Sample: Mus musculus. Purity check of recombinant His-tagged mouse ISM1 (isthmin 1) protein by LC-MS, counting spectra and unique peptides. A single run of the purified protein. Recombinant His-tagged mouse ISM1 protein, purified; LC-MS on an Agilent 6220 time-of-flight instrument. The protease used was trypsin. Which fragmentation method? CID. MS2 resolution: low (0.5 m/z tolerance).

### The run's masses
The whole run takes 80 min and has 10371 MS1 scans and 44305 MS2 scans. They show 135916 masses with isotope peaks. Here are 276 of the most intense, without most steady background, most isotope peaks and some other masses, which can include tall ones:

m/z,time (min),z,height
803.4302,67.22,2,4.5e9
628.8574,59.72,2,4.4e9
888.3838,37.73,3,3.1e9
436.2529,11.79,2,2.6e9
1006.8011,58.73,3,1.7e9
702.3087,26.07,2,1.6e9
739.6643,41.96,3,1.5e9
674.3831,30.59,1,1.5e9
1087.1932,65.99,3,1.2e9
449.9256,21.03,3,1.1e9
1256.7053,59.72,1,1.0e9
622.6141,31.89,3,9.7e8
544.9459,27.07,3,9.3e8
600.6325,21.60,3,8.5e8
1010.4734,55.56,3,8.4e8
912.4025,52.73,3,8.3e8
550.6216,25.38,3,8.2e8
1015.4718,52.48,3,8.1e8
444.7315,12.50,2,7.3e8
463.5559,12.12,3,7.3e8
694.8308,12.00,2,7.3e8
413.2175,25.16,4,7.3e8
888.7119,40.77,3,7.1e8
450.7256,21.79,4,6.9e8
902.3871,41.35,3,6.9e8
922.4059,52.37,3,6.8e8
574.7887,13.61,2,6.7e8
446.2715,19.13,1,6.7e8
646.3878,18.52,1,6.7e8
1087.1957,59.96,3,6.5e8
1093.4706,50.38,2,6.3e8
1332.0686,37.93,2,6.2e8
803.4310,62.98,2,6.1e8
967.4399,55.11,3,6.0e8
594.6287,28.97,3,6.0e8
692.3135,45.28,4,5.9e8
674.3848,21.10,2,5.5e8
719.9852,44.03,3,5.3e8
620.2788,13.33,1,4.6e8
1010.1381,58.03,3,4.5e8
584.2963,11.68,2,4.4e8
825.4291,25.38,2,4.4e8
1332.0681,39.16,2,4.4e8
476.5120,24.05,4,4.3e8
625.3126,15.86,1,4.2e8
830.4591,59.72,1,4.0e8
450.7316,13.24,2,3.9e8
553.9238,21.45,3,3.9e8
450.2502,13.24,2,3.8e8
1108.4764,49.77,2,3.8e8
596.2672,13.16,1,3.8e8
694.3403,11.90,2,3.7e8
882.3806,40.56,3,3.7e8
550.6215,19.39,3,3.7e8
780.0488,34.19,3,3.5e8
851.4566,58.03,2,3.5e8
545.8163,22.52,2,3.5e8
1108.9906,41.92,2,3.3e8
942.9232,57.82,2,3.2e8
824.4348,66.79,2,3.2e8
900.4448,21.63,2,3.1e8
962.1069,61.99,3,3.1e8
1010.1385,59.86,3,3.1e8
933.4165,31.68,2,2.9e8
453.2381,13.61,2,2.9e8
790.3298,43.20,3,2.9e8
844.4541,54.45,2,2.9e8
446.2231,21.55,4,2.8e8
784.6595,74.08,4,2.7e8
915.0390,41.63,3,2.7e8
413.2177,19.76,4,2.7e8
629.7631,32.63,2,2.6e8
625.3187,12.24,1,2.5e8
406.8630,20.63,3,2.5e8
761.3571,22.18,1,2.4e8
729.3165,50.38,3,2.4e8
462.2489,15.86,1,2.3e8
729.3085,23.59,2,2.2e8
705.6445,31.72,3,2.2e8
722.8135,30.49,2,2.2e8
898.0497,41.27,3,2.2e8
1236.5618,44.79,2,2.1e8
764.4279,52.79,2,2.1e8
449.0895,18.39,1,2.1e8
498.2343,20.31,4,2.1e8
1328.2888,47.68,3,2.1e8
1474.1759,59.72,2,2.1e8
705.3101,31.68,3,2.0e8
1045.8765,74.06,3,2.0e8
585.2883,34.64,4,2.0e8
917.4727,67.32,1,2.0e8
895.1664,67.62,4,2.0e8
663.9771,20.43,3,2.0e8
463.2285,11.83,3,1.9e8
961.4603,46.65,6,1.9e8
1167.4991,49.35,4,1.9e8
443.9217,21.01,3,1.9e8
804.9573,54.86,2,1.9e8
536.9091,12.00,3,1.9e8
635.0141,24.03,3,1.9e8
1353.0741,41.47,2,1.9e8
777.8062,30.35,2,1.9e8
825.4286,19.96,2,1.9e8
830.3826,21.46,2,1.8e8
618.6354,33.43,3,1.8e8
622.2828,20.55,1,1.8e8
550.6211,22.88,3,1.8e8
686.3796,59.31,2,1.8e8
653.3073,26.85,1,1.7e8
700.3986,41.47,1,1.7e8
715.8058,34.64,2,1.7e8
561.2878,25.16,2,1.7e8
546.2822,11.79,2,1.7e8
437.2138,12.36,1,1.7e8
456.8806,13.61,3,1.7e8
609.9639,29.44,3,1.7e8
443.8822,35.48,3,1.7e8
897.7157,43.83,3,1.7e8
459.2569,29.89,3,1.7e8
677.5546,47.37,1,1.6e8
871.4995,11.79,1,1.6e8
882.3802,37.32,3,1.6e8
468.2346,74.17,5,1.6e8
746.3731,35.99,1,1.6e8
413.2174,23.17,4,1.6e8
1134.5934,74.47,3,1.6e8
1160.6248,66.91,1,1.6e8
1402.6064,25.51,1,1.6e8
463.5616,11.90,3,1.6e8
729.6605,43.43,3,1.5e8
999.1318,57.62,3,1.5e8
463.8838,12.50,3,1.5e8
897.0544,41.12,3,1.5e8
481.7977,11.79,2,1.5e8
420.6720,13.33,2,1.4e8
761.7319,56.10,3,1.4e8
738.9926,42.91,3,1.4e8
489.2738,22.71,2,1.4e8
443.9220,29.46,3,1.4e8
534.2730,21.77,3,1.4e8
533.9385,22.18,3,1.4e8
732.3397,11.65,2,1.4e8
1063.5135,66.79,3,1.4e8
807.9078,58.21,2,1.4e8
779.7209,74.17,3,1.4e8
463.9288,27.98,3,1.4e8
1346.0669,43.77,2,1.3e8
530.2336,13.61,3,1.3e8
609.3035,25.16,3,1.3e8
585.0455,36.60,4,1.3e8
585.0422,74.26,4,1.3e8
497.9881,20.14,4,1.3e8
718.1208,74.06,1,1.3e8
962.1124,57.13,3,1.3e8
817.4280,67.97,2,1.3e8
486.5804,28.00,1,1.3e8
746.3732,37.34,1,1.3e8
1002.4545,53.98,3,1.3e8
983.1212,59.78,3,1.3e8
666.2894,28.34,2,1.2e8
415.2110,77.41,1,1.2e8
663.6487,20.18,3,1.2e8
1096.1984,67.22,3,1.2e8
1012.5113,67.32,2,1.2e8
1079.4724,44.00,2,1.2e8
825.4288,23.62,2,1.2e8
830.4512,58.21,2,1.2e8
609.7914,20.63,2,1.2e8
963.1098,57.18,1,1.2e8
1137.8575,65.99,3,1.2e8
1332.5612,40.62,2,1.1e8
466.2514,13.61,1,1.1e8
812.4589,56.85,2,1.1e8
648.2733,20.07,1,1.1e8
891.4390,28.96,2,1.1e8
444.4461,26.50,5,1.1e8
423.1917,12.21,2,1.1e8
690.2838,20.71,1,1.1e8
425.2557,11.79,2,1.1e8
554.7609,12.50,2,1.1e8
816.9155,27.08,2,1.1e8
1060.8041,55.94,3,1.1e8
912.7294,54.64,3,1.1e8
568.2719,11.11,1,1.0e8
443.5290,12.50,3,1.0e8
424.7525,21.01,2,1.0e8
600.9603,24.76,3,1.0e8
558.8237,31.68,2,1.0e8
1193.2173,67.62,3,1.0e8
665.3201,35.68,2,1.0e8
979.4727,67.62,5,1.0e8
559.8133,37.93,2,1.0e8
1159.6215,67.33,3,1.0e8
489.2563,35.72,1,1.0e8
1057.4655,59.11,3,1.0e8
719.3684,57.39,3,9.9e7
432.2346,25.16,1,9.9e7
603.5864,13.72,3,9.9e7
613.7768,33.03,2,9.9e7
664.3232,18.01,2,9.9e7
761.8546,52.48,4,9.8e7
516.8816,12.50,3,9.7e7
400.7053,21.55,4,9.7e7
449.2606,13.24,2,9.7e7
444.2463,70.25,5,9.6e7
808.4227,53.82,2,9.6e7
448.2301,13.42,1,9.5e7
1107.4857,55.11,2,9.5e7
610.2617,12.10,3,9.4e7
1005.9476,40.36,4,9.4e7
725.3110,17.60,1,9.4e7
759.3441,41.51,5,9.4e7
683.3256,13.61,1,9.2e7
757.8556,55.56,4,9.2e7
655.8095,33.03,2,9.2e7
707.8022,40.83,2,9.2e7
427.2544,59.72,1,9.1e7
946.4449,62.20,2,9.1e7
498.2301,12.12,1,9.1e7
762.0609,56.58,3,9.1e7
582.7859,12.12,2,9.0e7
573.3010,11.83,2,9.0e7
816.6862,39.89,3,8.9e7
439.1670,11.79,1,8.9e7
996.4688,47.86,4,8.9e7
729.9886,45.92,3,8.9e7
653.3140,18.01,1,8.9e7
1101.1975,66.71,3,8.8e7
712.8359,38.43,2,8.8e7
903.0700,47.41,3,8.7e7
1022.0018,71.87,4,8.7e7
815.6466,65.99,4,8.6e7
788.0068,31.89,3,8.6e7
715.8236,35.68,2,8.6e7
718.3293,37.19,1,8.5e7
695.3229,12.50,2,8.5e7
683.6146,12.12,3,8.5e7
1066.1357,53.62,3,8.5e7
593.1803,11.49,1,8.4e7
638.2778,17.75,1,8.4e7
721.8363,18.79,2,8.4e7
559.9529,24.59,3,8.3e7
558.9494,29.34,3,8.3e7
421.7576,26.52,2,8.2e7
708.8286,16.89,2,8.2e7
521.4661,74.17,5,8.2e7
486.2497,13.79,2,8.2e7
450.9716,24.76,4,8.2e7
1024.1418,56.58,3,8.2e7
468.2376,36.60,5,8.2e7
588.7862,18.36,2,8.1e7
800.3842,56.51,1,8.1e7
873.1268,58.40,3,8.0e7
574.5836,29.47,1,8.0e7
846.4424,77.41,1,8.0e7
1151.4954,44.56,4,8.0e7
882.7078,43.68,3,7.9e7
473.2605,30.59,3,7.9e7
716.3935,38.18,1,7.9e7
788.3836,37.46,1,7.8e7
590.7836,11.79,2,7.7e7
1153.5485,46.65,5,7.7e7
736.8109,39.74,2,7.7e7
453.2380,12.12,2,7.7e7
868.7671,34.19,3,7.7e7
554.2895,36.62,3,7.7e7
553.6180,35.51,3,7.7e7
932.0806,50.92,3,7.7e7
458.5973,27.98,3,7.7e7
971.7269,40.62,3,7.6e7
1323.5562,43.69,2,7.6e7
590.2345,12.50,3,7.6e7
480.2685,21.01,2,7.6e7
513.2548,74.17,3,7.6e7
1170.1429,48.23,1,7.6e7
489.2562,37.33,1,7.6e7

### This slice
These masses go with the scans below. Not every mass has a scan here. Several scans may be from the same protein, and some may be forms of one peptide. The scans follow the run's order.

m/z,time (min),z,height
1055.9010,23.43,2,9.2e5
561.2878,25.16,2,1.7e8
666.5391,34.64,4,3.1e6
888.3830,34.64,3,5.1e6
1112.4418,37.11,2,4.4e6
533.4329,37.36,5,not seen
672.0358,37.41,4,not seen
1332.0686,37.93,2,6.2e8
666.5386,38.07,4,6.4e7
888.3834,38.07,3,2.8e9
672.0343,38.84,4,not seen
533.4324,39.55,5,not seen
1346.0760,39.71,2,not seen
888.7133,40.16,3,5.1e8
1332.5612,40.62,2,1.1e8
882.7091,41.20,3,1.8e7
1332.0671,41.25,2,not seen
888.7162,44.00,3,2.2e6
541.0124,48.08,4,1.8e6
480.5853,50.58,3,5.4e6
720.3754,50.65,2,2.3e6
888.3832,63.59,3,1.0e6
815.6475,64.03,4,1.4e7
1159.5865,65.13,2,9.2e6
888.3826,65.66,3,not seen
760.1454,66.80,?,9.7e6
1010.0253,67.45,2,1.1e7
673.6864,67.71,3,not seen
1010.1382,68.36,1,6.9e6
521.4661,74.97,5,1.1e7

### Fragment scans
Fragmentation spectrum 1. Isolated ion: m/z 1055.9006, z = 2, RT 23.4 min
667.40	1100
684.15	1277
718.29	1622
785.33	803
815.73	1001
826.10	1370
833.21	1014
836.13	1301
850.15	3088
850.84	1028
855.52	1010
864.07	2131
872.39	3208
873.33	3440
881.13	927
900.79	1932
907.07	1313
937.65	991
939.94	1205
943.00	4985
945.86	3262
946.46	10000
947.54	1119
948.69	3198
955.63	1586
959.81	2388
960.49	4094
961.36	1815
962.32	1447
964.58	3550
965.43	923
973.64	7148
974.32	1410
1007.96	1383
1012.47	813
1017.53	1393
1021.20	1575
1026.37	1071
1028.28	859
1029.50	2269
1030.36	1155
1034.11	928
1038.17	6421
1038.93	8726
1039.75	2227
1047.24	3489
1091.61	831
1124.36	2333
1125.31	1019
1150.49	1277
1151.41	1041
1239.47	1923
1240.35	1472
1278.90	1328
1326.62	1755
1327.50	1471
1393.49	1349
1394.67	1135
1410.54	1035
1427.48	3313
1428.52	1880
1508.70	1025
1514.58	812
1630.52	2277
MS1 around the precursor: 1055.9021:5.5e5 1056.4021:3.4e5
Peptide candidates:
- TNSGDQDDKYDSTSDDSNF: 99%
Ions assigned: 684.15 -> y6 | 718.29 -> b7 | 785.33 -> y7 | 833.21 -> b8 | 872.39 -> y8 | 948.69 -> y17^2 | 973.64 -> b18^2 | 1047.24 -> parent-H2O^2 | 1124.36 -> b10 | 1125.31 -> b10 isotope | 1150.49 -> y10 | 1151.41 -> y10 isotope | 1239.47 -> b11 | 1240.35 -> b11 isotope | 1326.62 -> b12 | 1327.50 -> b12 isotope | 1393.49 -> y12 | 1394.67 -> y12 isotope | 1410.54 -> b13-NH3 | 1427.48 -> b13 | 1428.52 -> b13 isotope | 1508.70 -> y13 | 1514.58 -> b14

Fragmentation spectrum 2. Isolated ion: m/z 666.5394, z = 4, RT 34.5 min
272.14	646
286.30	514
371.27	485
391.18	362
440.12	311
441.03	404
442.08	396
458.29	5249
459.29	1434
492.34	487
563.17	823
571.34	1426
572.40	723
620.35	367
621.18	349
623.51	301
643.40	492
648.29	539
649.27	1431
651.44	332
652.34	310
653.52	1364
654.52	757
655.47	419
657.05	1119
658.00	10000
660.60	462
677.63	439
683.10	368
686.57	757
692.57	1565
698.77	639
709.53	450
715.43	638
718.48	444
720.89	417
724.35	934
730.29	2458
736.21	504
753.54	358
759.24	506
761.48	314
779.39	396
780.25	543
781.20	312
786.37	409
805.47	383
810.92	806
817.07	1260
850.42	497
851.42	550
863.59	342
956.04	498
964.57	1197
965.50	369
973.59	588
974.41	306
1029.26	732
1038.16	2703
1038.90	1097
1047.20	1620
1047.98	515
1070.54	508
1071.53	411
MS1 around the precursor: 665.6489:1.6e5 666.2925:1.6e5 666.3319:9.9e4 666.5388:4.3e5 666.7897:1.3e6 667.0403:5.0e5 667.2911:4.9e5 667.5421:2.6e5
Peptide candidates:
- TNSGDQDDKYDSTSDDSNFLSVPR: 90%
Ions assigned: 272.14 -> y2 | 371.27 -> y3 | 458.29 -> y4 | 459.29 -> y4 isotope | 563.17 -> b10^2 | 571.34 -> y5 | 572.40 -> y5 isotope | 718.48 -> y6 | 817.07 -> y22^3 | 964.57 -> b18-H2O^2 or y17-H2O^2 | 1038.16 -> b19-H2O^2 | 1047.20 -> b19^2

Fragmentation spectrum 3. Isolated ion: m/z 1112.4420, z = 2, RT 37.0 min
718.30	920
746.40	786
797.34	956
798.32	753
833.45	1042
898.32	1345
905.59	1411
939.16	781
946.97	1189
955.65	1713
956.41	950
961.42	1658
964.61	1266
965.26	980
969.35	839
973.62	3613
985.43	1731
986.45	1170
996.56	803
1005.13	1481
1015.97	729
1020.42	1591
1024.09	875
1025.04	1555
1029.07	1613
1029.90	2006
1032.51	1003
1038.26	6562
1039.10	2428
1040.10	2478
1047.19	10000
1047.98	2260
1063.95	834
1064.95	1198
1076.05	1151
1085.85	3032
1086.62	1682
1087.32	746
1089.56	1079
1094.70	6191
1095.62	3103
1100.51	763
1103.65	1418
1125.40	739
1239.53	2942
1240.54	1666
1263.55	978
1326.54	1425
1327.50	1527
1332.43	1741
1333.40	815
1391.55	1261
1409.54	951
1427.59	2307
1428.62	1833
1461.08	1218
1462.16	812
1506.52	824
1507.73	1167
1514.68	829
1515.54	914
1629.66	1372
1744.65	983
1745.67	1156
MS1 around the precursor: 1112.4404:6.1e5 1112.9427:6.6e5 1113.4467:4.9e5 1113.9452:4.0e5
Relative to scan 1, this peptide measures about 113.08 Da heavier. Recurring here: that scan's b7, b8, b11, b12, b13, b14 and b18^2. Moved by the same mass: scan 1's y6 to 797.34 (y7 here), y7 to 898.32 (y8 here), y8 to 985.43 (y9 here), y10 to 1263.55 (y11 here), y12 to 1506.52 (y13 here).
Peptide candidates:
- TNSGDQDDKYDSTSDDSNFL: 99%
Ions assigned: 718.30 -> b7 | 797.34 -> y7 | 833.45 -> b8 | 898.32 -> y8 | 961.42 -> b9 | 973.62 -> b18^2 | 985.43 -> y9 | 986.45 -> y9 isotope | 1005.13 -> y18^2 | 1047.19 -> b19^2 | 1100.51 -> y10 | 1103.65 -> parent-H2O^2 | 1239.53 -> b11 | 1240.54 -> b11 isotope | 1263.55 -> y11 | 1326.54 -> b12 | 1391.55 -> y12 | 1409.54 -> b13-H2O | 1427.59 -> b13 | 1428.62 -> b13 isotope | 1506.52 -> y13 | 1514.68 -> b14 | 1515.54 -> b14 isotope | 1629.66 -> b15 | 1744.65 -> b16 | 1745.67 -> b16 isotope

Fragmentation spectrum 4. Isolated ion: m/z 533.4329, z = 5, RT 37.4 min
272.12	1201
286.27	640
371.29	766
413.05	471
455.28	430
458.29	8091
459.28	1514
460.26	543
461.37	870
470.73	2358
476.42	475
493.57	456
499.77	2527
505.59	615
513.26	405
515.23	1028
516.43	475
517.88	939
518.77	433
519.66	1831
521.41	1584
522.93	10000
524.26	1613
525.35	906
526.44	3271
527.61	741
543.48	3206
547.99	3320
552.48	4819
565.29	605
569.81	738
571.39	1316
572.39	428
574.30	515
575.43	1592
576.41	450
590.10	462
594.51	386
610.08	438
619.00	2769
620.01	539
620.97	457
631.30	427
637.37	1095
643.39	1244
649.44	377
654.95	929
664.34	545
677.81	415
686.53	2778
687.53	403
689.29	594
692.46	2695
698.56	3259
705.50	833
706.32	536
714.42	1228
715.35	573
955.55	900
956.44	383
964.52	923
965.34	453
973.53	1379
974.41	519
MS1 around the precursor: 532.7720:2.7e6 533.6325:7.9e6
The same neutral mass as scan 2, at another charge, but 3 min later. Shared peaks include that scan's y2, y3, y4 and y5.
Peptide candidates:
- TNSGDQDDKYDSTSDDSNFLSVPR: 99%
Ions assigned: 272.12 -> y2 | 371.29 -> y3 | 458.29 -> y4 | 459.28 -> y4 isotope | 517.88 -> y9^2 | 571.39 -> y5 | 572.39 -> y5 isotope | 575.43 -> y10^2 | 619.00 -> y11^2 | 654.95 -> b12-H2O^2 | 705.50 -> b13-H2O^2 | 714.42 -> b13^2 | 964.52 -> b18-H2O^2 or y17-H2O^2 | 973.53 -> b18^2 or y17^2

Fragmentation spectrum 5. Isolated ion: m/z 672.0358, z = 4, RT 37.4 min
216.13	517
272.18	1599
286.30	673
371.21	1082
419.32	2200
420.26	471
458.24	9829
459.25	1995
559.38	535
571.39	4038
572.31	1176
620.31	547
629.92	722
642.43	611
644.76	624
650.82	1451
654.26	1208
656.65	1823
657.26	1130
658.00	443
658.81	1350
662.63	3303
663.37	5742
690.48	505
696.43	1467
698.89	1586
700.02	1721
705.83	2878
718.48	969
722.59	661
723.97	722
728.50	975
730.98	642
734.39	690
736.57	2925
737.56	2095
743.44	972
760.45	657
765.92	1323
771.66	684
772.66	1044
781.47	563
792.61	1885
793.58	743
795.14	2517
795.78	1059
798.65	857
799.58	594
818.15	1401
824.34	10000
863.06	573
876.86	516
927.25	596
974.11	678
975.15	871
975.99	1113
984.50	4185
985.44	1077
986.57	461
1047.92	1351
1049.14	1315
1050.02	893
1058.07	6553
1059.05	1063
Against scan 2, this peptide measures about 21.99 Da heavier. The peaks in common include that scan's y2, y3, y4, y5 and y6. Moved by the same mass, divided by the ion's charge: scan 2's b19^2 to 1058.07, y22^3 to 824.34.
Peptide candidates:
- TNSGDQDDKYDSTSDDSNFLSVPR with a sodium ion in place of a proton (+21.982 Da); the site is not settled: 90%
Ions assigned: 216.13 -> b2 | 272.18 -> y2 | 371.21 -> y3 | 458.24 -> y4 | 459.25 -> y4 isotope | 571.39 -> y5 | 572.31 -> y5 isotope | 620.31 -> b11^2 | 629.92 -> y11^2 | 718.48 -> y6 | 723.97 -> y13^2 | 781.47 -> y14^2 | 795.14 -> y21^3 | 824.34 -> y22^3 | 863.06 -> y15^2 | 984.50 -> y17^2 or b18^2 | 1058.07 -> b19^2

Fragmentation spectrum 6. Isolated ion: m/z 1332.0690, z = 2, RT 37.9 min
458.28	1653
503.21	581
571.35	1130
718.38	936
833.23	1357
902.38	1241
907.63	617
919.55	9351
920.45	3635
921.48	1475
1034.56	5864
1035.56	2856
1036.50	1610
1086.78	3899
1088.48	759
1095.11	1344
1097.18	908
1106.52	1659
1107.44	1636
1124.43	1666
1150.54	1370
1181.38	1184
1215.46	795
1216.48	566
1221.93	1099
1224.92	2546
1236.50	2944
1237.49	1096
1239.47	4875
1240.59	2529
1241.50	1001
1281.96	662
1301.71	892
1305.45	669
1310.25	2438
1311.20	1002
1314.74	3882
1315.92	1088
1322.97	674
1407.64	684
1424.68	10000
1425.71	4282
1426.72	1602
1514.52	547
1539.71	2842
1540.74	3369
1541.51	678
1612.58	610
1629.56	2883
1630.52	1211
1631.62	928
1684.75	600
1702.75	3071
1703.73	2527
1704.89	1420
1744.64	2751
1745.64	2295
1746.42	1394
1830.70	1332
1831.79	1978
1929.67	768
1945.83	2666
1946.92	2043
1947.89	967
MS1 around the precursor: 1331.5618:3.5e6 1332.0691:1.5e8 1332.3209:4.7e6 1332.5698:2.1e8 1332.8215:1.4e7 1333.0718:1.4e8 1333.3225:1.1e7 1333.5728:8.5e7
Same neutral mass as scan 2, in a different charge state, but 3 min later. The peaks in common include that scan's y4, y5 and y6.
Peptide candidates:
- TNSGDQDDKYDSTSDDSNFLSVPR: 99%
Ions assigned: 458.28 -> y4 | 571.35 -> y5 | 718.38 -> y6 | 833.23 -> b8 | 902.38 -> y8-NH3 | 919.55 -> y8 | 920.45 -> y8 isotope | 1034.56 -> y9 | 1035.56 -> y9 isotope | 1095.11 -> y19^2 | 1106.52 -> b10-H2O | 1124.43 -> b10 | 1215.46 -> y22-H2O^2 | 1236.50 -> y11 | 1237.49 -> y11 isotope | 1239.47 -> b11 | 1240.59 -> b11 isotope | 1281.96 -> y23^2 | 1322.97 -> parent-H2O^2 | 1407.64 -> y13-NH3 | 1424.68 -> y13 | 1425.71 -> y13 isotope | 1514.52 -> b14 | 1539.71 -> y14 | 1540.74 -> y14 isotope | 1612.58 -> b15-NH3 | 1629.56 -> b15 | 1630.52 -> b15 isotope | 1684.75 -> y15-H2O | 1702.75 -> y15 | 1703.73 -> y15 isotope | 1744.64 -> b16 | 1745.64 -> b16 isotope | 1831.79 -> b17 | 1945.83 -> y17 | 1946.92 -> y17 isotope

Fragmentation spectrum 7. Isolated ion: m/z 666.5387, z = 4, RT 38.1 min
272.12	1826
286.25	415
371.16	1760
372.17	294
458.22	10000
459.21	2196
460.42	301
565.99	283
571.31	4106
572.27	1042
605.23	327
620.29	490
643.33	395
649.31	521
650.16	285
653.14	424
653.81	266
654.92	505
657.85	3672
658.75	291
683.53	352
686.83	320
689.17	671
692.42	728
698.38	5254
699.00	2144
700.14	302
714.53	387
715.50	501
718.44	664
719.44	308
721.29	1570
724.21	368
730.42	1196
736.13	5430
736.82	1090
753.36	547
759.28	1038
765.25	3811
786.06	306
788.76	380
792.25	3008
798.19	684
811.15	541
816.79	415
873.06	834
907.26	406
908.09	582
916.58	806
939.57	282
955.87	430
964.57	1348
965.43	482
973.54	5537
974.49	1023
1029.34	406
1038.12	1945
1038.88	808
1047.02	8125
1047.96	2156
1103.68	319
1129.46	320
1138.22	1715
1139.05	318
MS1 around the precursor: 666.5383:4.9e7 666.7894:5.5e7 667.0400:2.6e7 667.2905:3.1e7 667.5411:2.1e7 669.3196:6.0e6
Same neutral mass as scan 6, in a different charge state and at about the same time. The peaks in common include scan 6's y4, y5 and y6.
Peptide candidates:
- TNSGDQDDKYDSTSDDSNFLSVPR: 99%
Ions assigned: 272.12 -> y2 | 371.16 -> y3 | 372.17 -> y3 isotope | 458.22 -> y4 | 459.21 -> y4 isotope | 571.31 -> y5 | 572.27 -> y5 isotope | 620.29 -> b11^2 | 714.53 -> b13^2 | 718.44 -> y6 | 719.44 -> y6 isotope | 730.42 -> y19^3 | 873.06 -> b16^2 | 964.57 -> b18-H2O^2 or y17-H2O^2 | 973.54 -> y17^2 or b18^2 | 1038.12 -> b19-H2O^2 | 1047.02 -> b19^2 | 1103.68 -> b20^2

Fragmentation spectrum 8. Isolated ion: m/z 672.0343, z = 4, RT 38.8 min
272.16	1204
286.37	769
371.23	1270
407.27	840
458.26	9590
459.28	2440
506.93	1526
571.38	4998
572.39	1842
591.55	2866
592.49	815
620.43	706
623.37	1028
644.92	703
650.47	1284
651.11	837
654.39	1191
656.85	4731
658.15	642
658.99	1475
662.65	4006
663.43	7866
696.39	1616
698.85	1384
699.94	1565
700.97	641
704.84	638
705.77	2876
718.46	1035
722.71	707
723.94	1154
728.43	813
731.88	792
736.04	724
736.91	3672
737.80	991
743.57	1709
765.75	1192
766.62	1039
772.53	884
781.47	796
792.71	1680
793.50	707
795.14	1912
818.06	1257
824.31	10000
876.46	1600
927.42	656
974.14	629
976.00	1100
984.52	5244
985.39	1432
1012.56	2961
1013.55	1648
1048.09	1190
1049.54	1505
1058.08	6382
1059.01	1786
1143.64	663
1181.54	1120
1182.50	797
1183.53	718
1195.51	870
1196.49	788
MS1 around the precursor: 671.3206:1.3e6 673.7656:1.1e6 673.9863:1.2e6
Same precursor as scan 5. A modification may sit on another residue here, which would move the fragments between the two sites. Recurring here: scan 5's y3, y4, y5, y6, y13^2, y14^2, y21^3 and y22^3.
Peptide candidates:
- TNSGDQDDKYDSTSDDSNFLSVPR, carrying a sodium ion in place of a proton (+21.982 Da) at an undetermined site: 90%
Ions assigned: 272.16 -> y2 | 286.37 -> y5^2 | 371.23 -> y3 | 458.26 -> y4 | 459.28 -> y4 isotope | 571.38 -> y5 | 572.39 -> y5 isotope | 620.43 -> b11^2 | 656.85 -> y17^3 | 663.43 -> b12^2 | 718.46 -> y6 | 723.94 -> y13^2 | 781.47 -> y14^2 | 795.14 -> y21^3 | 824.31 -> y22^3 | 984.52 -> b18^2 or y17^2 | 1058.08 -> b19^2

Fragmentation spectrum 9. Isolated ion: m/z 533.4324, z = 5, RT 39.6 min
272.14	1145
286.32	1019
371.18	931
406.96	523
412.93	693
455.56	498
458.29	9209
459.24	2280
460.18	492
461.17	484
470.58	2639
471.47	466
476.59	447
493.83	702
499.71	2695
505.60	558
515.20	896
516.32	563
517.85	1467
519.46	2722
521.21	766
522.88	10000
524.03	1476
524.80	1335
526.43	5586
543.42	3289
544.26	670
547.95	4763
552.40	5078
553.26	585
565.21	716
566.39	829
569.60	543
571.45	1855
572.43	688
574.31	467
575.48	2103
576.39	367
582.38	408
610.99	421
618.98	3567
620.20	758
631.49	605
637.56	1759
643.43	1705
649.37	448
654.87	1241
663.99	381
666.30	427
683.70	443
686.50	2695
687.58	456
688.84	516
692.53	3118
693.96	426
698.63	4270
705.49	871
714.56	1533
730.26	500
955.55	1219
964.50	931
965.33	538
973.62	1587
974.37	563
Same neutral mass as scan 7, at another charge. The peaks in common include scan 7's b13^2, y2, y3, y4 and y5.
Peptide candidates:
- TNSGDQDDKYDSTSDDSNFLSVPR: 99%
Ions assigned: 272.14 -> y2 | 286.32 -> y5^2 | 371.18 -> y3 | 458.29 -> y4 | 459.24 -> y4 isotope | 517.85 -> y9^2 | 571.45 -> y5 | 572.43 -> y5 isotope | 575.48 -> y10^2 | 618.98 -> y11^2 | 654.87 -> b12-H2O^2 | 663.99 -> b12^2 | 705.49 -> b13-H2O^2 | 714.56 -> b13^2 | 964.50 -> b18-H2O^2 or y17-H2O^2 | 973.62 -> y17^2 or b18^2

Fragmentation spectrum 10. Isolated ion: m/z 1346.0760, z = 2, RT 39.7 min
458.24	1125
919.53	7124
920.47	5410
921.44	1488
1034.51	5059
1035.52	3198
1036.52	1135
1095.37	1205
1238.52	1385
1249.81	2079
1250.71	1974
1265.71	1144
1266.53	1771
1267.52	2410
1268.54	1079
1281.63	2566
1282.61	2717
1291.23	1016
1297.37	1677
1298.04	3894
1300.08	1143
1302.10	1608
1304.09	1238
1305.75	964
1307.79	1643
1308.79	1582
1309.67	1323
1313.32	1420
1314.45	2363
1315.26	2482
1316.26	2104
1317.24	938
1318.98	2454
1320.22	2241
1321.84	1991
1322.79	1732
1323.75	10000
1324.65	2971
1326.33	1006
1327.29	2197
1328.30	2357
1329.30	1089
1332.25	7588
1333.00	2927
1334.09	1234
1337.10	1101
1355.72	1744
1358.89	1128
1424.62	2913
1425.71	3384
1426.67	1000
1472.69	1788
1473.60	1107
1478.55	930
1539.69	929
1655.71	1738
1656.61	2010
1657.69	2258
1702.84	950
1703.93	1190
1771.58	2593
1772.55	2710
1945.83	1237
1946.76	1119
Peptide candidates: no reliable match

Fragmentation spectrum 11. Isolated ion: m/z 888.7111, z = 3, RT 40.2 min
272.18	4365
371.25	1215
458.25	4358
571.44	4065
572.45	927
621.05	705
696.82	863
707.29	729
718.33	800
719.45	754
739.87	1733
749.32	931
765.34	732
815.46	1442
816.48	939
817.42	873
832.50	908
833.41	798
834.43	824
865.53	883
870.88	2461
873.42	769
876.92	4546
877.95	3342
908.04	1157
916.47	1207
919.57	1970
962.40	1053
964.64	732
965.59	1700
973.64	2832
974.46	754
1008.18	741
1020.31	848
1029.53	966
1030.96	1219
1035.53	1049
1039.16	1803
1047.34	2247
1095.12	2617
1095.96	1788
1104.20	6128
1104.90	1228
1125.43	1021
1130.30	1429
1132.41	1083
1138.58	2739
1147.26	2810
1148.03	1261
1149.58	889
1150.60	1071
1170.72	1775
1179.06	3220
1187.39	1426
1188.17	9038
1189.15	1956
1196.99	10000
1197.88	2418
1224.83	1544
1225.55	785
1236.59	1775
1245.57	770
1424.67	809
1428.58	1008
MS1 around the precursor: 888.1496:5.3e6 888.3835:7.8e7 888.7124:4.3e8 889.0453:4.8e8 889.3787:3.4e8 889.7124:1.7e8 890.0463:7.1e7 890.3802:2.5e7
Against scan 2, this peptide measures about 0.98 Da heavier. The peaks in common include that scan's b19^2, y2, y3, y4, y5 and y6.
Peptide candidates:
- TN(+0.98)SGDQDDKYDSTSDDSNFLSVPR: 75%
- TNSGDQ(+0.98)DDKYDSTSDDSNFLSVPR: 20%
Ions assigned (best match): 272.18 -> y2 | 371.25 -> y3 | 458.25 -> y4 | 571.44 -> y5 | 572.45 -> y5 isotope | 621.05 -> b11^2 | 718.33 -> y6 | 749.32 -> b14-H2O^2 | 815.46 -> y7-NH3 | 816.48 -> y7-NH3 isotope | 832.50 -> y7 | 834.43 -> b8 | 873.42 -> b16^2 | 919.57 -> y8 | 962.40 -> b9 | 964.64 -> y17-H2O^2 | 973.64 -> y17^2 | 1030.96 -> y18^2 | 1047.34 -> b19^2 | 1095.12 -> y19^2 or b20-H2O^2 | 1104.20 -> b20^2 | 1125.43 -> b10 | 1138.58 -> b21-H2O^2 | 1149.58 -> y10 | 1188.17 -> b22-H2O^2 | 1196.99 -> b22^2 | 1224.83 -> y22^2 | 1236.59 -> y11 | 1245.57 -> b23^2 | 1424.67 -> y13 | 1428.58 -> b13

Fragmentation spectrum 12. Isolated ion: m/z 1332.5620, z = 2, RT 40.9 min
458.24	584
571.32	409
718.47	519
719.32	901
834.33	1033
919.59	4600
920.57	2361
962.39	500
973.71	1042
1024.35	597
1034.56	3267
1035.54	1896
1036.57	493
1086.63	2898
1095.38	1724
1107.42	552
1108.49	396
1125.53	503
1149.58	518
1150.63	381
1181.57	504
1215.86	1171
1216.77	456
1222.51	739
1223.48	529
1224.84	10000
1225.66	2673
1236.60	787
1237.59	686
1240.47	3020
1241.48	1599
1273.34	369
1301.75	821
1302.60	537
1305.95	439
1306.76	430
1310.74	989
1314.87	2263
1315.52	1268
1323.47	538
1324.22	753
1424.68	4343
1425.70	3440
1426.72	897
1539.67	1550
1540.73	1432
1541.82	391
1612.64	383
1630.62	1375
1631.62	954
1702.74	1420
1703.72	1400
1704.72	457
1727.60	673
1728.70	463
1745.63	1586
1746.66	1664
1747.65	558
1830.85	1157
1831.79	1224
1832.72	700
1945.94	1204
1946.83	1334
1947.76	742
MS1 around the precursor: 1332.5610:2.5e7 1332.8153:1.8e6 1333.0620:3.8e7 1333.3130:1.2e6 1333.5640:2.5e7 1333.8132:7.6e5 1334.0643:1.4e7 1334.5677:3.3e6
Compared with scan 6, this peptide measures about 0.99 Da heavier. Shared peaks include that scan's y6, y8, y9, y11, y13, y14, y15 and y17.
Peptide candidates:
- TNSGDQ(+0.98)DDKYDSTSDDSNFLSVPR: 70%
- TN(+0.98)SGDQDDKYDSTSDDSNFLSVPR: 20%
Ions assigned (best match): 571.32 -> y5 | 718.47 -> y6 | 719.32 -> b7 | 834.33 -> b8 | 919.59 -> y8 | 920.57 -> y8 isotope | 962.39 -> b9 | 973.71 -> y17^2 | 1034.56 -> y9 | 1035.54 -> y9 isotope | 1086.63 -> y19-H2O^2 | 1107.42 -> b10-H2O | 1125.53 -> b10 | 1149.58 -> y10 | 1150.63 -> y10 isotope | 1181.57 -> y21^2 | 1222.51 -> b11-H2O | 1224.84 -> y22^2 | 1236.60 -> y11 | 1237.59 -> y11 isotope | 1240.47 -> b11 | 1241.48 -> b11 isotope | 1424.68 -> y13 | 1425.70 -> y13 isotope | 1539.67 -> y14 | 1540.73 -> y14 isotope | 1612.64 -> b15-H2O | 1630.62 -> b15 | 1631.62 -> b15 isotope | 1702.74 -> y15 | 1703.72 -> y15 isotope | 1727.60 -> b16-H2O | 1745.63 -> b16 | 1746.66 -> b16 isotope | 1830.85 -> y16 | 1831.79 -> y16 isotope | 1832.72 -> b17 | 1945.94 -> y17 | 1946.83 -> y17 isotope

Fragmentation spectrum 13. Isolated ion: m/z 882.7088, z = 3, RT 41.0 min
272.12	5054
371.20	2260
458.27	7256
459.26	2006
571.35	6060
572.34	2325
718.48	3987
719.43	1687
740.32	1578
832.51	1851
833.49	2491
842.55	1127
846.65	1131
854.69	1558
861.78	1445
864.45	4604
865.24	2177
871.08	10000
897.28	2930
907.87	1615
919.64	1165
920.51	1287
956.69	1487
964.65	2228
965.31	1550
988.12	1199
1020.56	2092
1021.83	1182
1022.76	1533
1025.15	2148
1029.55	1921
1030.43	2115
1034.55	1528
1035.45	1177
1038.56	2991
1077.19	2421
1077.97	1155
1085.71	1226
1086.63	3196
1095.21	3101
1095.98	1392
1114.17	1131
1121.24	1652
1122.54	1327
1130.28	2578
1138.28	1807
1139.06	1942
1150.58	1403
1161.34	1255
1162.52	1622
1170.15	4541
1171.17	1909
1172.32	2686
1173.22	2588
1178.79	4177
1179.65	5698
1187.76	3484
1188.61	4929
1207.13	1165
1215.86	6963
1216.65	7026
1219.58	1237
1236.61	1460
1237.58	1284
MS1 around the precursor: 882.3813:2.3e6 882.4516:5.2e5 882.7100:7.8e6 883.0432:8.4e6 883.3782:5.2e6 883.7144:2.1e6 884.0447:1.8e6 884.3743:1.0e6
Peptide candidates:
- TNSGDQ(-17.03)DDKYDSTSDDSNFLSVPR: 45%
Ions assigned: 272.12 -> y2 | 371.20 -> y3 | 458.27 -> y4 | 459.26 -> y4 isotope | 571.35 -> y5 | 572.34 -> y5 isotope | 718.48 -> y6 | 719.43 -> y6 isotope | 740.32 -> b14-H2O^2 | 832.51 -> y7 | 864.45 -> b16^2 | 907.87 -> b17^2 | 919.64 -> y8 | 965.31 -> b18^2 | 1029.55 -> b19-H2O^2 | 1034.55 -> y9 | 1035.45 -> y9 isotope | 1038.56 -> b19^2 | 1086.63 -> y19^2 | 1095.21 -> b20^2 | 1187.76 -> b22^2 | 1207.13 -> y22-H2O^2 | 1215.86 -> y22^2 | 1219.58 -> y11-NH3 | 1236.61 -> y11 | 1237.58 -> y11 isotope

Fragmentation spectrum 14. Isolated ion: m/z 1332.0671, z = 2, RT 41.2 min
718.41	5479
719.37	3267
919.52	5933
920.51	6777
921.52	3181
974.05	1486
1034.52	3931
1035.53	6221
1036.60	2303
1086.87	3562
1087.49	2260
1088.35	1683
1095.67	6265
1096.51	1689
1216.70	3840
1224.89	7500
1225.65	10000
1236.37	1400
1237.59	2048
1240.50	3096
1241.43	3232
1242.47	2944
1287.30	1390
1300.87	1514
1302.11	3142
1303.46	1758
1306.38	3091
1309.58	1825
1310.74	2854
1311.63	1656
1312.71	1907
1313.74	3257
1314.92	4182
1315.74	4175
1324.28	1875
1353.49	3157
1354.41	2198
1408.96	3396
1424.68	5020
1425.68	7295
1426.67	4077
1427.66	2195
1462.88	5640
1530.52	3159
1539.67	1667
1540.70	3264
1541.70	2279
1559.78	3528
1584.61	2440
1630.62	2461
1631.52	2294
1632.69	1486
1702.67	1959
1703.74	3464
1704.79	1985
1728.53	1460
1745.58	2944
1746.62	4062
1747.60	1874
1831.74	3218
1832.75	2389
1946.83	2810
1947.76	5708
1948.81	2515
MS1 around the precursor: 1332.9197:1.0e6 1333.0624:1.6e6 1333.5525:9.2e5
The same precursor as scan 6, but 3 min later. Recurring here: scan 6's b17, y6, y8, y9, y13, y14 and y15.
Peptide candidates:
- TNSGDQDDKYDSTSDDSNFLSVPR: 90%
Ions assigned: 718.41 -> y6 | 719.37 -> y6 isotope | 919.52 -> y8 | 1034.52 -> y9 | 1309.58 -> b12-NH3 | 1424.68 -> y13 | 1539.67 -> y14 | 1702.67 -> y15 | 1831.74 -> b17 | 1832.75 -> b17 isotope

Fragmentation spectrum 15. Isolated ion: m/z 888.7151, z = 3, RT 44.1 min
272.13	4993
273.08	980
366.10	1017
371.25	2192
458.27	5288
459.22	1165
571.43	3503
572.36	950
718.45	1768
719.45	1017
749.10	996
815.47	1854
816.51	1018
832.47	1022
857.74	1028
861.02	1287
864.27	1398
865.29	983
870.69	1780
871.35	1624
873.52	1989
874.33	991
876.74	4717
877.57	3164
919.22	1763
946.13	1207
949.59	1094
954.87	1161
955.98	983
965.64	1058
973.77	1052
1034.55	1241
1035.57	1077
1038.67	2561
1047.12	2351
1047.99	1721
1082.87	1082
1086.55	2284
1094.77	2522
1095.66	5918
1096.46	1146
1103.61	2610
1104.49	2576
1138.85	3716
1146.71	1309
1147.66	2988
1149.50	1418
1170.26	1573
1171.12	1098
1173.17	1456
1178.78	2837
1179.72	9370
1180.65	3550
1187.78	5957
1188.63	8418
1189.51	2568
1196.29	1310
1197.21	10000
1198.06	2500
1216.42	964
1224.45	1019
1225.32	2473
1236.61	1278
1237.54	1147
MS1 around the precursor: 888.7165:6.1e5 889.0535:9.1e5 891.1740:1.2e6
Peptide candidates:
- TNSGDQDDKYDSTSDDSNFLSVPR with an M+1 precursor: 50%
- TN(+0.98)SGDQDDKYDSTSDDSNFLSVPR: 30%
- TNSGDQ(+0.98)DDKYDSTSDDSNFLSVPR: 5%
Ions assigned (best match): 272.13 -> y2 | 371.25 -> y3 | 458.27 -> y4 | 459.22 -> y4 isotope | 571.43 -> y5 | 572.36 -> y5 isotope | 718.45 -> y6 | 719.45 -> y6 isotope | 815.47 -> b15^2 or y7-NH3 | 832.47 -> y7 | 973.77 -> y17^2 or b18^2 | 1034.55 -> y9 | 1047.12 -> b19^2 | 1103.61 -> b20^2 | 1149.50 -> y10 | 1187.78 -> b22-H2O^2 | 1224.45 -> y22^2 | 1236.61 -> y11 | 1237.54 -> y11 isotope

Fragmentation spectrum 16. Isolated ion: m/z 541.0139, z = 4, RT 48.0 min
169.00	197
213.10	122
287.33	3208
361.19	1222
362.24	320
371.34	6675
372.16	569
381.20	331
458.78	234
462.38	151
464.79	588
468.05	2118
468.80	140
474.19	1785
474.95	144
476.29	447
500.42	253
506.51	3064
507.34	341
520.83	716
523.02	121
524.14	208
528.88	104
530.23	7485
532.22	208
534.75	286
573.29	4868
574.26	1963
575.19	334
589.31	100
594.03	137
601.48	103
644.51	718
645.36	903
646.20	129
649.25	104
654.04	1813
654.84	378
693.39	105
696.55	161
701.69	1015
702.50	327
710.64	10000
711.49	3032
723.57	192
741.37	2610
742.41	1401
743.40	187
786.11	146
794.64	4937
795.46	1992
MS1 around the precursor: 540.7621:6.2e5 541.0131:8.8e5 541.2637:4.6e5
Peptide candidates:
- DQHPENKPSWSLPAPDWR with an M+1 precursor: 90%
Ions assigned: 287.33 -> y4^2 | 361.19 -> y2 | 362.24 -> y2 isotope | 371.34 -> y6^2 | 381.20 -> b3 | 474.19 -> b12^3 or b8^2 | 476.29 -> y3 | 506.51 -> b13^3 | 530.23 -> b14^3 | 573.29 -> y4 | 574.26 -> y4 isotope | 654.04 -> b11^2 | 701.69 -> b12-H2O^2 or b12-NH3^2 | 710.64 -> b12^2 | 741.37 -> y6 | 742.41 -> y6 isotope | 794.64 -> b14^2

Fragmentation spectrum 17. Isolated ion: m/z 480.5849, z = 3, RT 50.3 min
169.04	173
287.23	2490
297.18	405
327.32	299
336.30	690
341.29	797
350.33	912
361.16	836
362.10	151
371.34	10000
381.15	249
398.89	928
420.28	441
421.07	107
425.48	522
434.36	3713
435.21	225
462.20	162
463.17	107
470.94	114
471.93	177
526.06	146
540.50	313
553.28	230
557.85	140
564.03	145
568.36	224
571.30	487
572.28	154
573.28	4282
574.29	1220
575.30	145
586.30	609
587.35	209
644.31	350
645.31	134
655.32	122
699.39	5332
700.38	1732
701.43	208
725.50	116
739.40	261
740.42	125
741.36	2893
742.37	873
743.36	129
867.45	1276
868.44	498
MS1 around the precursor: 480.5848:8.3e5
Peptide candidates:
- KPSWSLPAPDWR: 99%
Ions assigned: 287.23 -> y4^2 | 341.29 -> b6-H2O^2 | 350.33 -> b6^2 | 361.16 -> y2 | 362.10 -> y2 isotope | 371.34 -> y6^2 | 398.89 -> b7^2 | 434.36 -> b8^2 | 540.50 -> b10^2 | 568.36 -> b5-H2O | 573.28 -> y4 | 574.29 -> y4 isotope | 586.30 -> b5 | 587.35 -> b5 isotope | 644.31 -> y5 | 645.31 -> y5 isotope | 699.39 -> b6 | 700.38 -> b6 isotope | 741.36 -> y6 | 742.37 -> y6 isotope | 867.45 -> b8 | 868.44 -> b8 isotope

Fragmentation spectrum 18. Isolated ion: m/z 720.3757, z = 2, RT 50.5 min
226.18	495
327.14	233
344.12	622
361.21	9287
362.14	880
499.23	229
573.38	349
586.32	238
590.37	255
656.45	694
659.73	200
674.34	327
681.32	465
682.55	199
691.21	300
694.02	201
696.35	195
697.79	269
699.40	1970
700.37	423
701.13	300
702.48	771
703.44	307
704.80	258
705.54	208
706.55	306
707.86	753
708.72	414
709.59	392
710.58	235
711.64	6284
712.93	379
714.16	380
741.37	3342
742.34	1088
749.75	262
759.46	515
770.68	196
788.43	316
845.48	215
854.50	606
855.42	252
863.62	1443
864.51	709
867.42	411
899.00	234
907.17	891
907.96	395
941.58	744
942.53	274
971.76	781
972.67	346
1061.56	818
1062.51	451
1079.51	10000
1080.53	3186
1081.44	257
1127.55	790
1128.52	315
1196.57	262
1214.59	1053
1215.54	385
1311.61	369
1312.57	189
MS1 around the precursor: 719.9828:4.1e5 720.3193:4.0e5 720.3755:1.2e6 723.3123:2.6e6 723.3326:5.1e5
The same neutral mass as scan 17, at another charge and at about the same time. Shared peaks include that scan's b5, b6, b8, y2, y4 and y6.
Peptide candidates:
- KPSWSLPAPDWR: 99%
Ions assigned: 226.18 -> b2 | 344.12 -> y2-NH3 | 361.21 -> y2 | 362.14 -> y2 isotope | 499.23 -> b4 | 573.38 -> y4 | 586.32 -> b5 | 656.45 -> y11^2 | 681.32 -> b6-H2O | 699.40 -> b6 | 700.37 -> b6 isotope | 711.64 -> parent-H2O^2 | 741.37 -> y6 | 742.34 -> y6 isotope | 854.50 -> y7 | 855.42 -> y7 isotope | 867.42 -> b8 | 941.58 -> y8 | 942.53 -> y8 isotope | 1061.56 -> b10-H2O | 1079.51 -> b10 | 1080.53 -> b10 isotope | 1127.55 -> y9 | 1128.52 -> y9 isotope | 1196.57 -> y10-H2O | 1214.59 -> y10 | 1215.54 -> y10 isotope | 1311.61 -> y11 | 1312.57 -> y11 isotope

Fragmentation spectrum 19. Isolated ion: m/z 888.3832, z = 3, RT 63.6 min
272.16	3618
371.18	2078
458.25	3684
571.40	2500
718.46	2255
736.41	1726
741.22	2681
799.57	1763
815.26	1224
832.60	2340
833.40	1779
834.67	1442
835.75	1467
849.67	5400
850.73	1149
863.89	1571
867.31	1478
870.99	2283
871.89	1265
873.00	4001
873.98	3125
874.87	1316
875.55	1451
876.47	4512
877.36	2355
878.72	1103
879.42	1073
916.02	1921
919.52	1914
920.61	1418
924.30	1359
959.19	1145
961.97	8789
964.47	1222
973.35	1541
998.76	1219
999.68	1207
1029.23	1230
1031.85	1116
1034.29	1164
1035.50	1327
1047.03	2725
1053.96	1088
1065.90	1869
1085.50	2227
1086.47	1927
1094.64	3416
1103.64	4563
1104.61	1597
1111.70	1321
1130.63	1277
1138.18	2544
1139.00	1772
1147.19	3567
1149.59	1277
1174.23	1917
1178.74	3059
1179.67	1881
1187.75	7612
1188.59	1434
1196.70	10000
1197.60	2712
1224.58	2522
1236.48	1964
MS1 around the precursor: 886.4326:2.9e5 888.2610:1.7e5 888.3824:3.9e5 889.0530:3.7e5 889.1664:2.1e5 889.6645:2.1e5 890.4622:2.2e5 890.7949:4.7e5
The same neutral mass as scan 4, in a different charge state, but 26 min later. Shared peaks include that scan's y2, y3, y4 and y5.
Peptide candidates:
- TNSGDQDDKYDSTSDDSNFLSVPR: 99%
Ions assigned: 272.16 -> y2 | 371.18 -> y3 | 458.25 -> y4 | 571.40 -> y5 | 718.46 -> y6 | 815.26 -> b15^2 or b8-H2O | 832.60 -> y7 | 863.89 -> b16-H2O^2 | 873.00 -> b16^2 | 916.02 -> y16^2 | 919.52 -> y8 | 920.61 -> y8 isotope | 964.47 -> b18-H2O^2 or y17-H2O^2 | 973.35 -> b18^2 or y17^2 | 1047.03 -> b19^2 | 1094.64 -> b20-H2O^2 or y19^2 | 1103.64 -> b20^2 | 1138.18 -> b21-H2O^2 | 1147.19 -> b21^2 | 1149.59 -> y10 | 1187.75 -> b22-H2O^2 | 1196.70 -> b22^2 | 1224.58 -> y22^2 | 1236.48 -> y11

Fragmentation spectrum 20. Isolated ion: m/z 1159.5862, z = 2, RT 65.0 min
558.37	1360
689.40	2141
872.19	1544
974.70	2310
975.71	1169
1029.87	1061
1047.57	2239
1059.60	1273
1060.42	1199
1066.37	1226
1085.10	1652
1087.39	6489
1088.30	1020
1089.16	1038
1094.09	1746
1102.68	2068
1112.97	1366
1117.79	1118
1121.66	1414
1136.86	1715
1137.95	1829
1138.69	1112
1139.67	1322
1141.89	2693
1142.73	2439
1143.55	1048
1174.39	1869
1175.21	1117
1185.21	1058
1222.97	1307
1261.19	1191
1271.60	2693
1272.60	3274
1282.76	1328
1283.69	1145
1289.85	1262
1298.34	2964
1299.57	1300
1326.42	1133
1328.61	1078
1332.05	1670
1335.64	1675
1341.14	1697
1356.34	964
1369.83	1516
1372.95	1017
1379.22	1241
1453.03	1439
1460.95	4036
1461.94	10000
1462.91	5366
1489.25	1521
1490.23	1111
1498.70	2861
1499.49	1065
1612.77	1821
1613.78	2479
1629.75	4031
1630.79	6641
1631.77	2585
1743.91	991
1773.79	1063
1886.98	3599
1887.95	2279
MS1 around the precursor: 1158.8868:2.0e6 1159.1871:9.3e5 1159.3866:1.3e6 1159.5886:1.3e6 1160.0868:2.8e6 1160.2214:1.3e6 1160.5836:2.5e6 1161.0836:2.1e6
Peptide candidates:
- SFLLDLPNFPDLSKADINGQN: 90%
Ions assigned: 558.37 -> b5-H2O | 689.40 -> b6 | 872.19 -> y16^2 | 1047.57 -> b9 | 1059.60 -> y10 | 1271.60 -> y12 | 1612.77 -> y15-NH3 | 1629.75 -> y15 | 1773.79 -> b16 | 1886.98 -> b17 | 1887.95 -> b17 isotope

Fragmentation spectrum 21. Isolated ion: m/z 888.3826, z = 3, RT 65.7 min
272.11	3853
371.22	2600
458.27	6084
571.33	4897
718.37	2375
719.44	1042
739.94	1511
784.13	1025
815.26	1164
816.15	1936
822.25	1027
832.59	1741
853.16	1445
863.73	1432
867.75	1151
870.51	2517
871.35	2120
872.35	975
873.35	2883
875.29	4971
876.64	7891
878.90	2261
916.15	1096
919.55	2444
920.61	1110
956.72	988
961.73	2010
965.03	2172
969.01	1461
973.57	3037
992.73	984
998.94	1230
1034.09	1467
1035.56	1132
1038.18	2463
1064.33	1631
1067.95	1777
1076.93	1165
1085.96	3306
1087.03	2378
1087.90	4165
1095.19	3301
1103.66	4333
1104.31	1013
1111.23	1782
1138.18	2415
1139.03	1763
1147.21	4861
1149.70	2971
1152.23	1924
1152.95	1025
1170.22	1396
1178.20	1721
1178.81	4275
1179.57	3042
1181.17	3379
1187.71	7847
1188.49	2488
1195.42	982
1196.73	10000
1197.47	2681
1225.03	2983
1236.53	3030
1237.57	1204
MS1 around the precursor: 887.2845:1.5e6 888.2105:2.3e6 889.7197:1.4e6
The same neutral mass as scan 7, in a different charge state, but 28 min later. The peaks in common include that scan's b20^2, y2, y3, y4, y5 and y6.
Peptide candidates:
- TNSGDQDDKYDSTSDDSNFLSVPR: 99%
Ions assigned: 272.11 -> y2 | 371.22 -> y3 | 458.27 -> y4 | 571.33 -> y5 | 718.37 -> y6 | 719.44 -> y6 isotope | 815.26 -> b8-H2O or b15^2 | 832.59 -> y7 | 919.55 -> y8 | 920.61 -> y8 isotope | 973.57 -> y17^2 or b18^2 | 1095.19 -> y19^2 | 1103.66 -> b20^2 | 1147.21 -> b21^2 | 1152.95 -> y20^2 | 1181.17 -> y21^2 | 1187.71 -> b22-H2O^2 | 1196.73 -> b22^2 | 1236.53 -> y11 | 1237.57 -> y11 isotope

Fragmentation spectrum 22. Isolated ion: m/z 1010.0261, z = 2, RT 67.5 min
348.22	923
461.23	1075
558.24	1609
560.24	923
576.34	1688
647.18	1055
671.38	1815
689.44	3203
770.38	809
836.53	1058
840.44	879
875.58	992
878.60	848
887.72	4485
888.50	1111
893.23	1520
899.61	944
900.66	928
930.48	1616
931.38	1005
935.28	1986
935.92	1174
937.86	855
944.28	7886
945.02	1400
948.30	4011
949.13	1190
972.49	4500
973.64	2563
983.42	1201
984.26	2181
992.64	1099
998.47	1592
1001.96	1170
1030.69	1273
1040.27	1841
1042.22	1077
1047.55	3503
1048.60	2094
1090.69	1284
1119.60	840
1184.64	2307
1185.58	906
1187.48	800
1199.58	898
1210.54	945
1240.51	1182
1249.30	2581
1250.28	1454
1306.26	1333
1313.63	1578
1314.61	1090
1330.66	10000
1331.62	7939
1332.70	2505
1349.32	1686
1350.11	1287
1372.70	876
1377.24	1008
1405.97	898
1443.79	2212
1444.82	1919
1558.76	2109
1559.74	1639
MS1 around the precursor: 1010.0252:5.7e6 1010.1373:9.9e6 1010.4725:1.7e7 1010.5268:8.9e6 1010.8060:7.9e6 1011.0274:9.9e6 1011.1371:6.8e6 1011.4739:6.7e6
Against scan 20, the neutral mass is about 299.12 Da lighter. Shared peaks include scan 20's b6 and b9. Shifted by that mass: scan 20's y12 to 972.49 (y9 here), y15 to 1330.66 (y12 here).
Peptide candidates:
- SFLLDLPNFPDLSKADIN: 99%
Ions assigned: 348.22 -> b3 | 461.23 -> b4 | 558.24 -> b5-H2O | 560.24 -> y5 | 576.34 -> b5 | 671.38 -> b6-H2O | 689.44 -> b6 | 836.53 -> y15^2 | 875.58 -> y8 | 887.72 -> b16^2 | 893.23 -> y16^2 | 944.28 -> b17^2 | 972.49 -> y9 | 973.64 -> y9 isotope | 1047.55 -> b9 | 1048.60 -> b9 isotope | 1119.60 -> y10 | 1313.63 -> y12-NH3 | 1314.61 -> y12-NH3 isotope | 1330.66 -> y12 | 1331.62 -> y12 isotope | 1372.70 -> b12 | 1443.79 -> y13 | 1444.82 -> y13 isotope | 1558.76 -> y14 | 1559.74 -> y14 isotope

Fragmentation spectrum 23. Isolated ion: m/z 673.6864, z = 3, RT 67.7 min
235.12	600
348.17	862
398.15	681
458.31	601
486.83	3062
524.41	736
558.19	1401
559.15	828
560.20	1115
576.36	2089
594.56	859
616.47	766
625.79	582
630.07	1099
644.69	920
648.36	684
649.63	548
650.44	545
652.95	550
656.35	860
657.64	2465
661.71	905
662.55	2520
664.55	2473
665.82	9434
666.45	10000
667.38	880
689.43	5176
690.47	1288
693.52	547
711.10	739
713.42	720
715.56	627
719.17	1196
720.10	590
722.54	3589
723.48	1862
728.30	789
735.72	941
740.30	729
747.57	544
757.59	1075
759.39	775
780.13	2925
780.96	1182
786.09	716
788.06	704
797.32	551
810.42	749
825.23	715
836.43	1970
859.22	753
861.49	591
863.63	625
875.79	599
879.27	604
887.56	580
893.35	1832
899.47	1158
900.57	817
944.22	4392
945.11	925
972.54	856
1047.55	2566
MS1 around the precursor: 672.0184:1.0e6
Same neutral mass as scan 22, at another charge and at about the same time. Shared peaks include that scan's b5, b6, b9, b16^2, b17^2, y9, y15^2 and y16^2.
Peptide candidates:
- SFLLDLPNFPDLSKADIN: 99%
Ions assigned: 235.12 -> b2 | 348.17 -> b3 | 486.83 -> y9^2 | 524.41 -> b9^2 | 560.20 -> y5 or y10^2 | 576.36 -> b5 | 665.82 -> y12^2 | 689.43 -> b6 | 690.47 -> b6 isotope | 722.54 -> y13^2 | 780.13 -> y14^2 | 836.43 -> y15^2 | 887.56 -> b16^2 | 893.35 -> y16^2 | 944.22 -> b17^2 | 972.54 -> y9 | 1047.55 -> b9

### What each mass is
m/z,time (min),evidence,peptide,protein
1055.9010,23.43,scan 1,TNSGDQDDKYDSTSDDSNF,Ism1
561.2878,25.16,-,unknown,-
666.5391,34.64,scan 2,TNSGDQDDKYDSTSDDSNFLSVPR,Ism1
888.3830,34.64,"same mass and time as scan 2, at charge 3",TNSGDQDDKYDSTSDDSNFLSVPR,Ism1
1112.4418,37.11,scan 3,TNSGDQDDKYDSTSDDSNFL,Ism1
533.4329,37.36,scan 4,TNSGDQDDKYDSTSDDSNFLSVPR,Ism1
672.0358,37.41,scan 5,"TNSGDQDDKYDSTSDDSNFLSVPR, carrying a sodium ion in place of a proton (+21.982 Da) at an undetermined site",Ism1
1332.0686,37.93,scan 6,TNSGDQDDKYDSTSDDSNFLSVPR,Ism1
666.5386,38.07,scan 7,TNSGDQDDKYDSTSDDSNFLSVPR,Ism1
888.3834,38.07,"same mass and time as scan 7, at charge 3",TNSGDQDDKYDSTSDDSNFLSVPR,Ism1
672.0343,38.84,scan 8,"TNSGDQDDKYDSTSDDSNFLSVPR, carrying a sodium ion in place of a proton (+21.982 Da) at an undetermined site",Ism1
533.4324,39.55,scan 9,TNSGDQDDKYDSTSDDSNFLSVPR,Ism1
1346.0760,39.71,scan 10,unknown,-
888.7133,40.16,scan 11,TN(+0.98)SGDQDDKYDSTSDDSNFLSVPR (site uncertain),Ism1
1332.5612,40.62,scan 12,TNSGDQ(+0.98)DDKYDSTSDDSNFLSVPR (site uncertain),Ism1
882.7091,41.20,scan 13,TNSGDQ(-17.03)DDKYDSTSDDSNFLSVPR (only a guess),"Ism1, if the peptide is right"
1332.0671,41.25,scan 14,TNSGDQDDKYDSTSDDSNFLSVPR,Ism1
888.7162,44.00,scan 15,TNSGDQDDKYDSTSDDSNFLSVPR with an M+1 precursor (modification uncertain),Ism1
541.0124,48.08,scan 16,DQHPENKPSWSLPAPDWR with an M+1 precursor,Ism1
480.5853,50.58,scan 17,KPSWSLPAPDWR,Ism1
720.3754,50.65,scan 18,KPSWSLPAPDWR,Ism1
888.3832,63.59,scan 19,TNSGDQDDKYDSTSDDSNFLSVPR,Ism1
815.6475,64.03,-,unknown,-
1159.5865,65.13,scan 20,SFLLDLPNFPDLSKADINGQN,Ism1
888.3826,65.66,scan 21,TNSGDQDDKYDSTSDDSNFLSVPR,Ism1
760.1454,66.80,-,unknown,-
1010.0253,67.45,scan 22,SFLLDLPNFPDLSKADIN,Ism1
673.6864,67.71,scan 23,SFLLDLPNFPDLSKADIN,Ism1
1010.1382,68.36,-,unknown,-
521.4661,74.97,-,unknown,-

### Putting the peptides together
- Scans 1, 2, 3, 4, 5, 6, 7, 8, 9, 11, 12, 14, 15, 16, 17, 18, 19, 20, 21, 22 and 23: 7 peptides of Isthmin-1 (Ism1, A2ATD1). These scans cover residues 92-112, 132-149 and 161-184 of its 454 residues. Scan 13 may belong here too.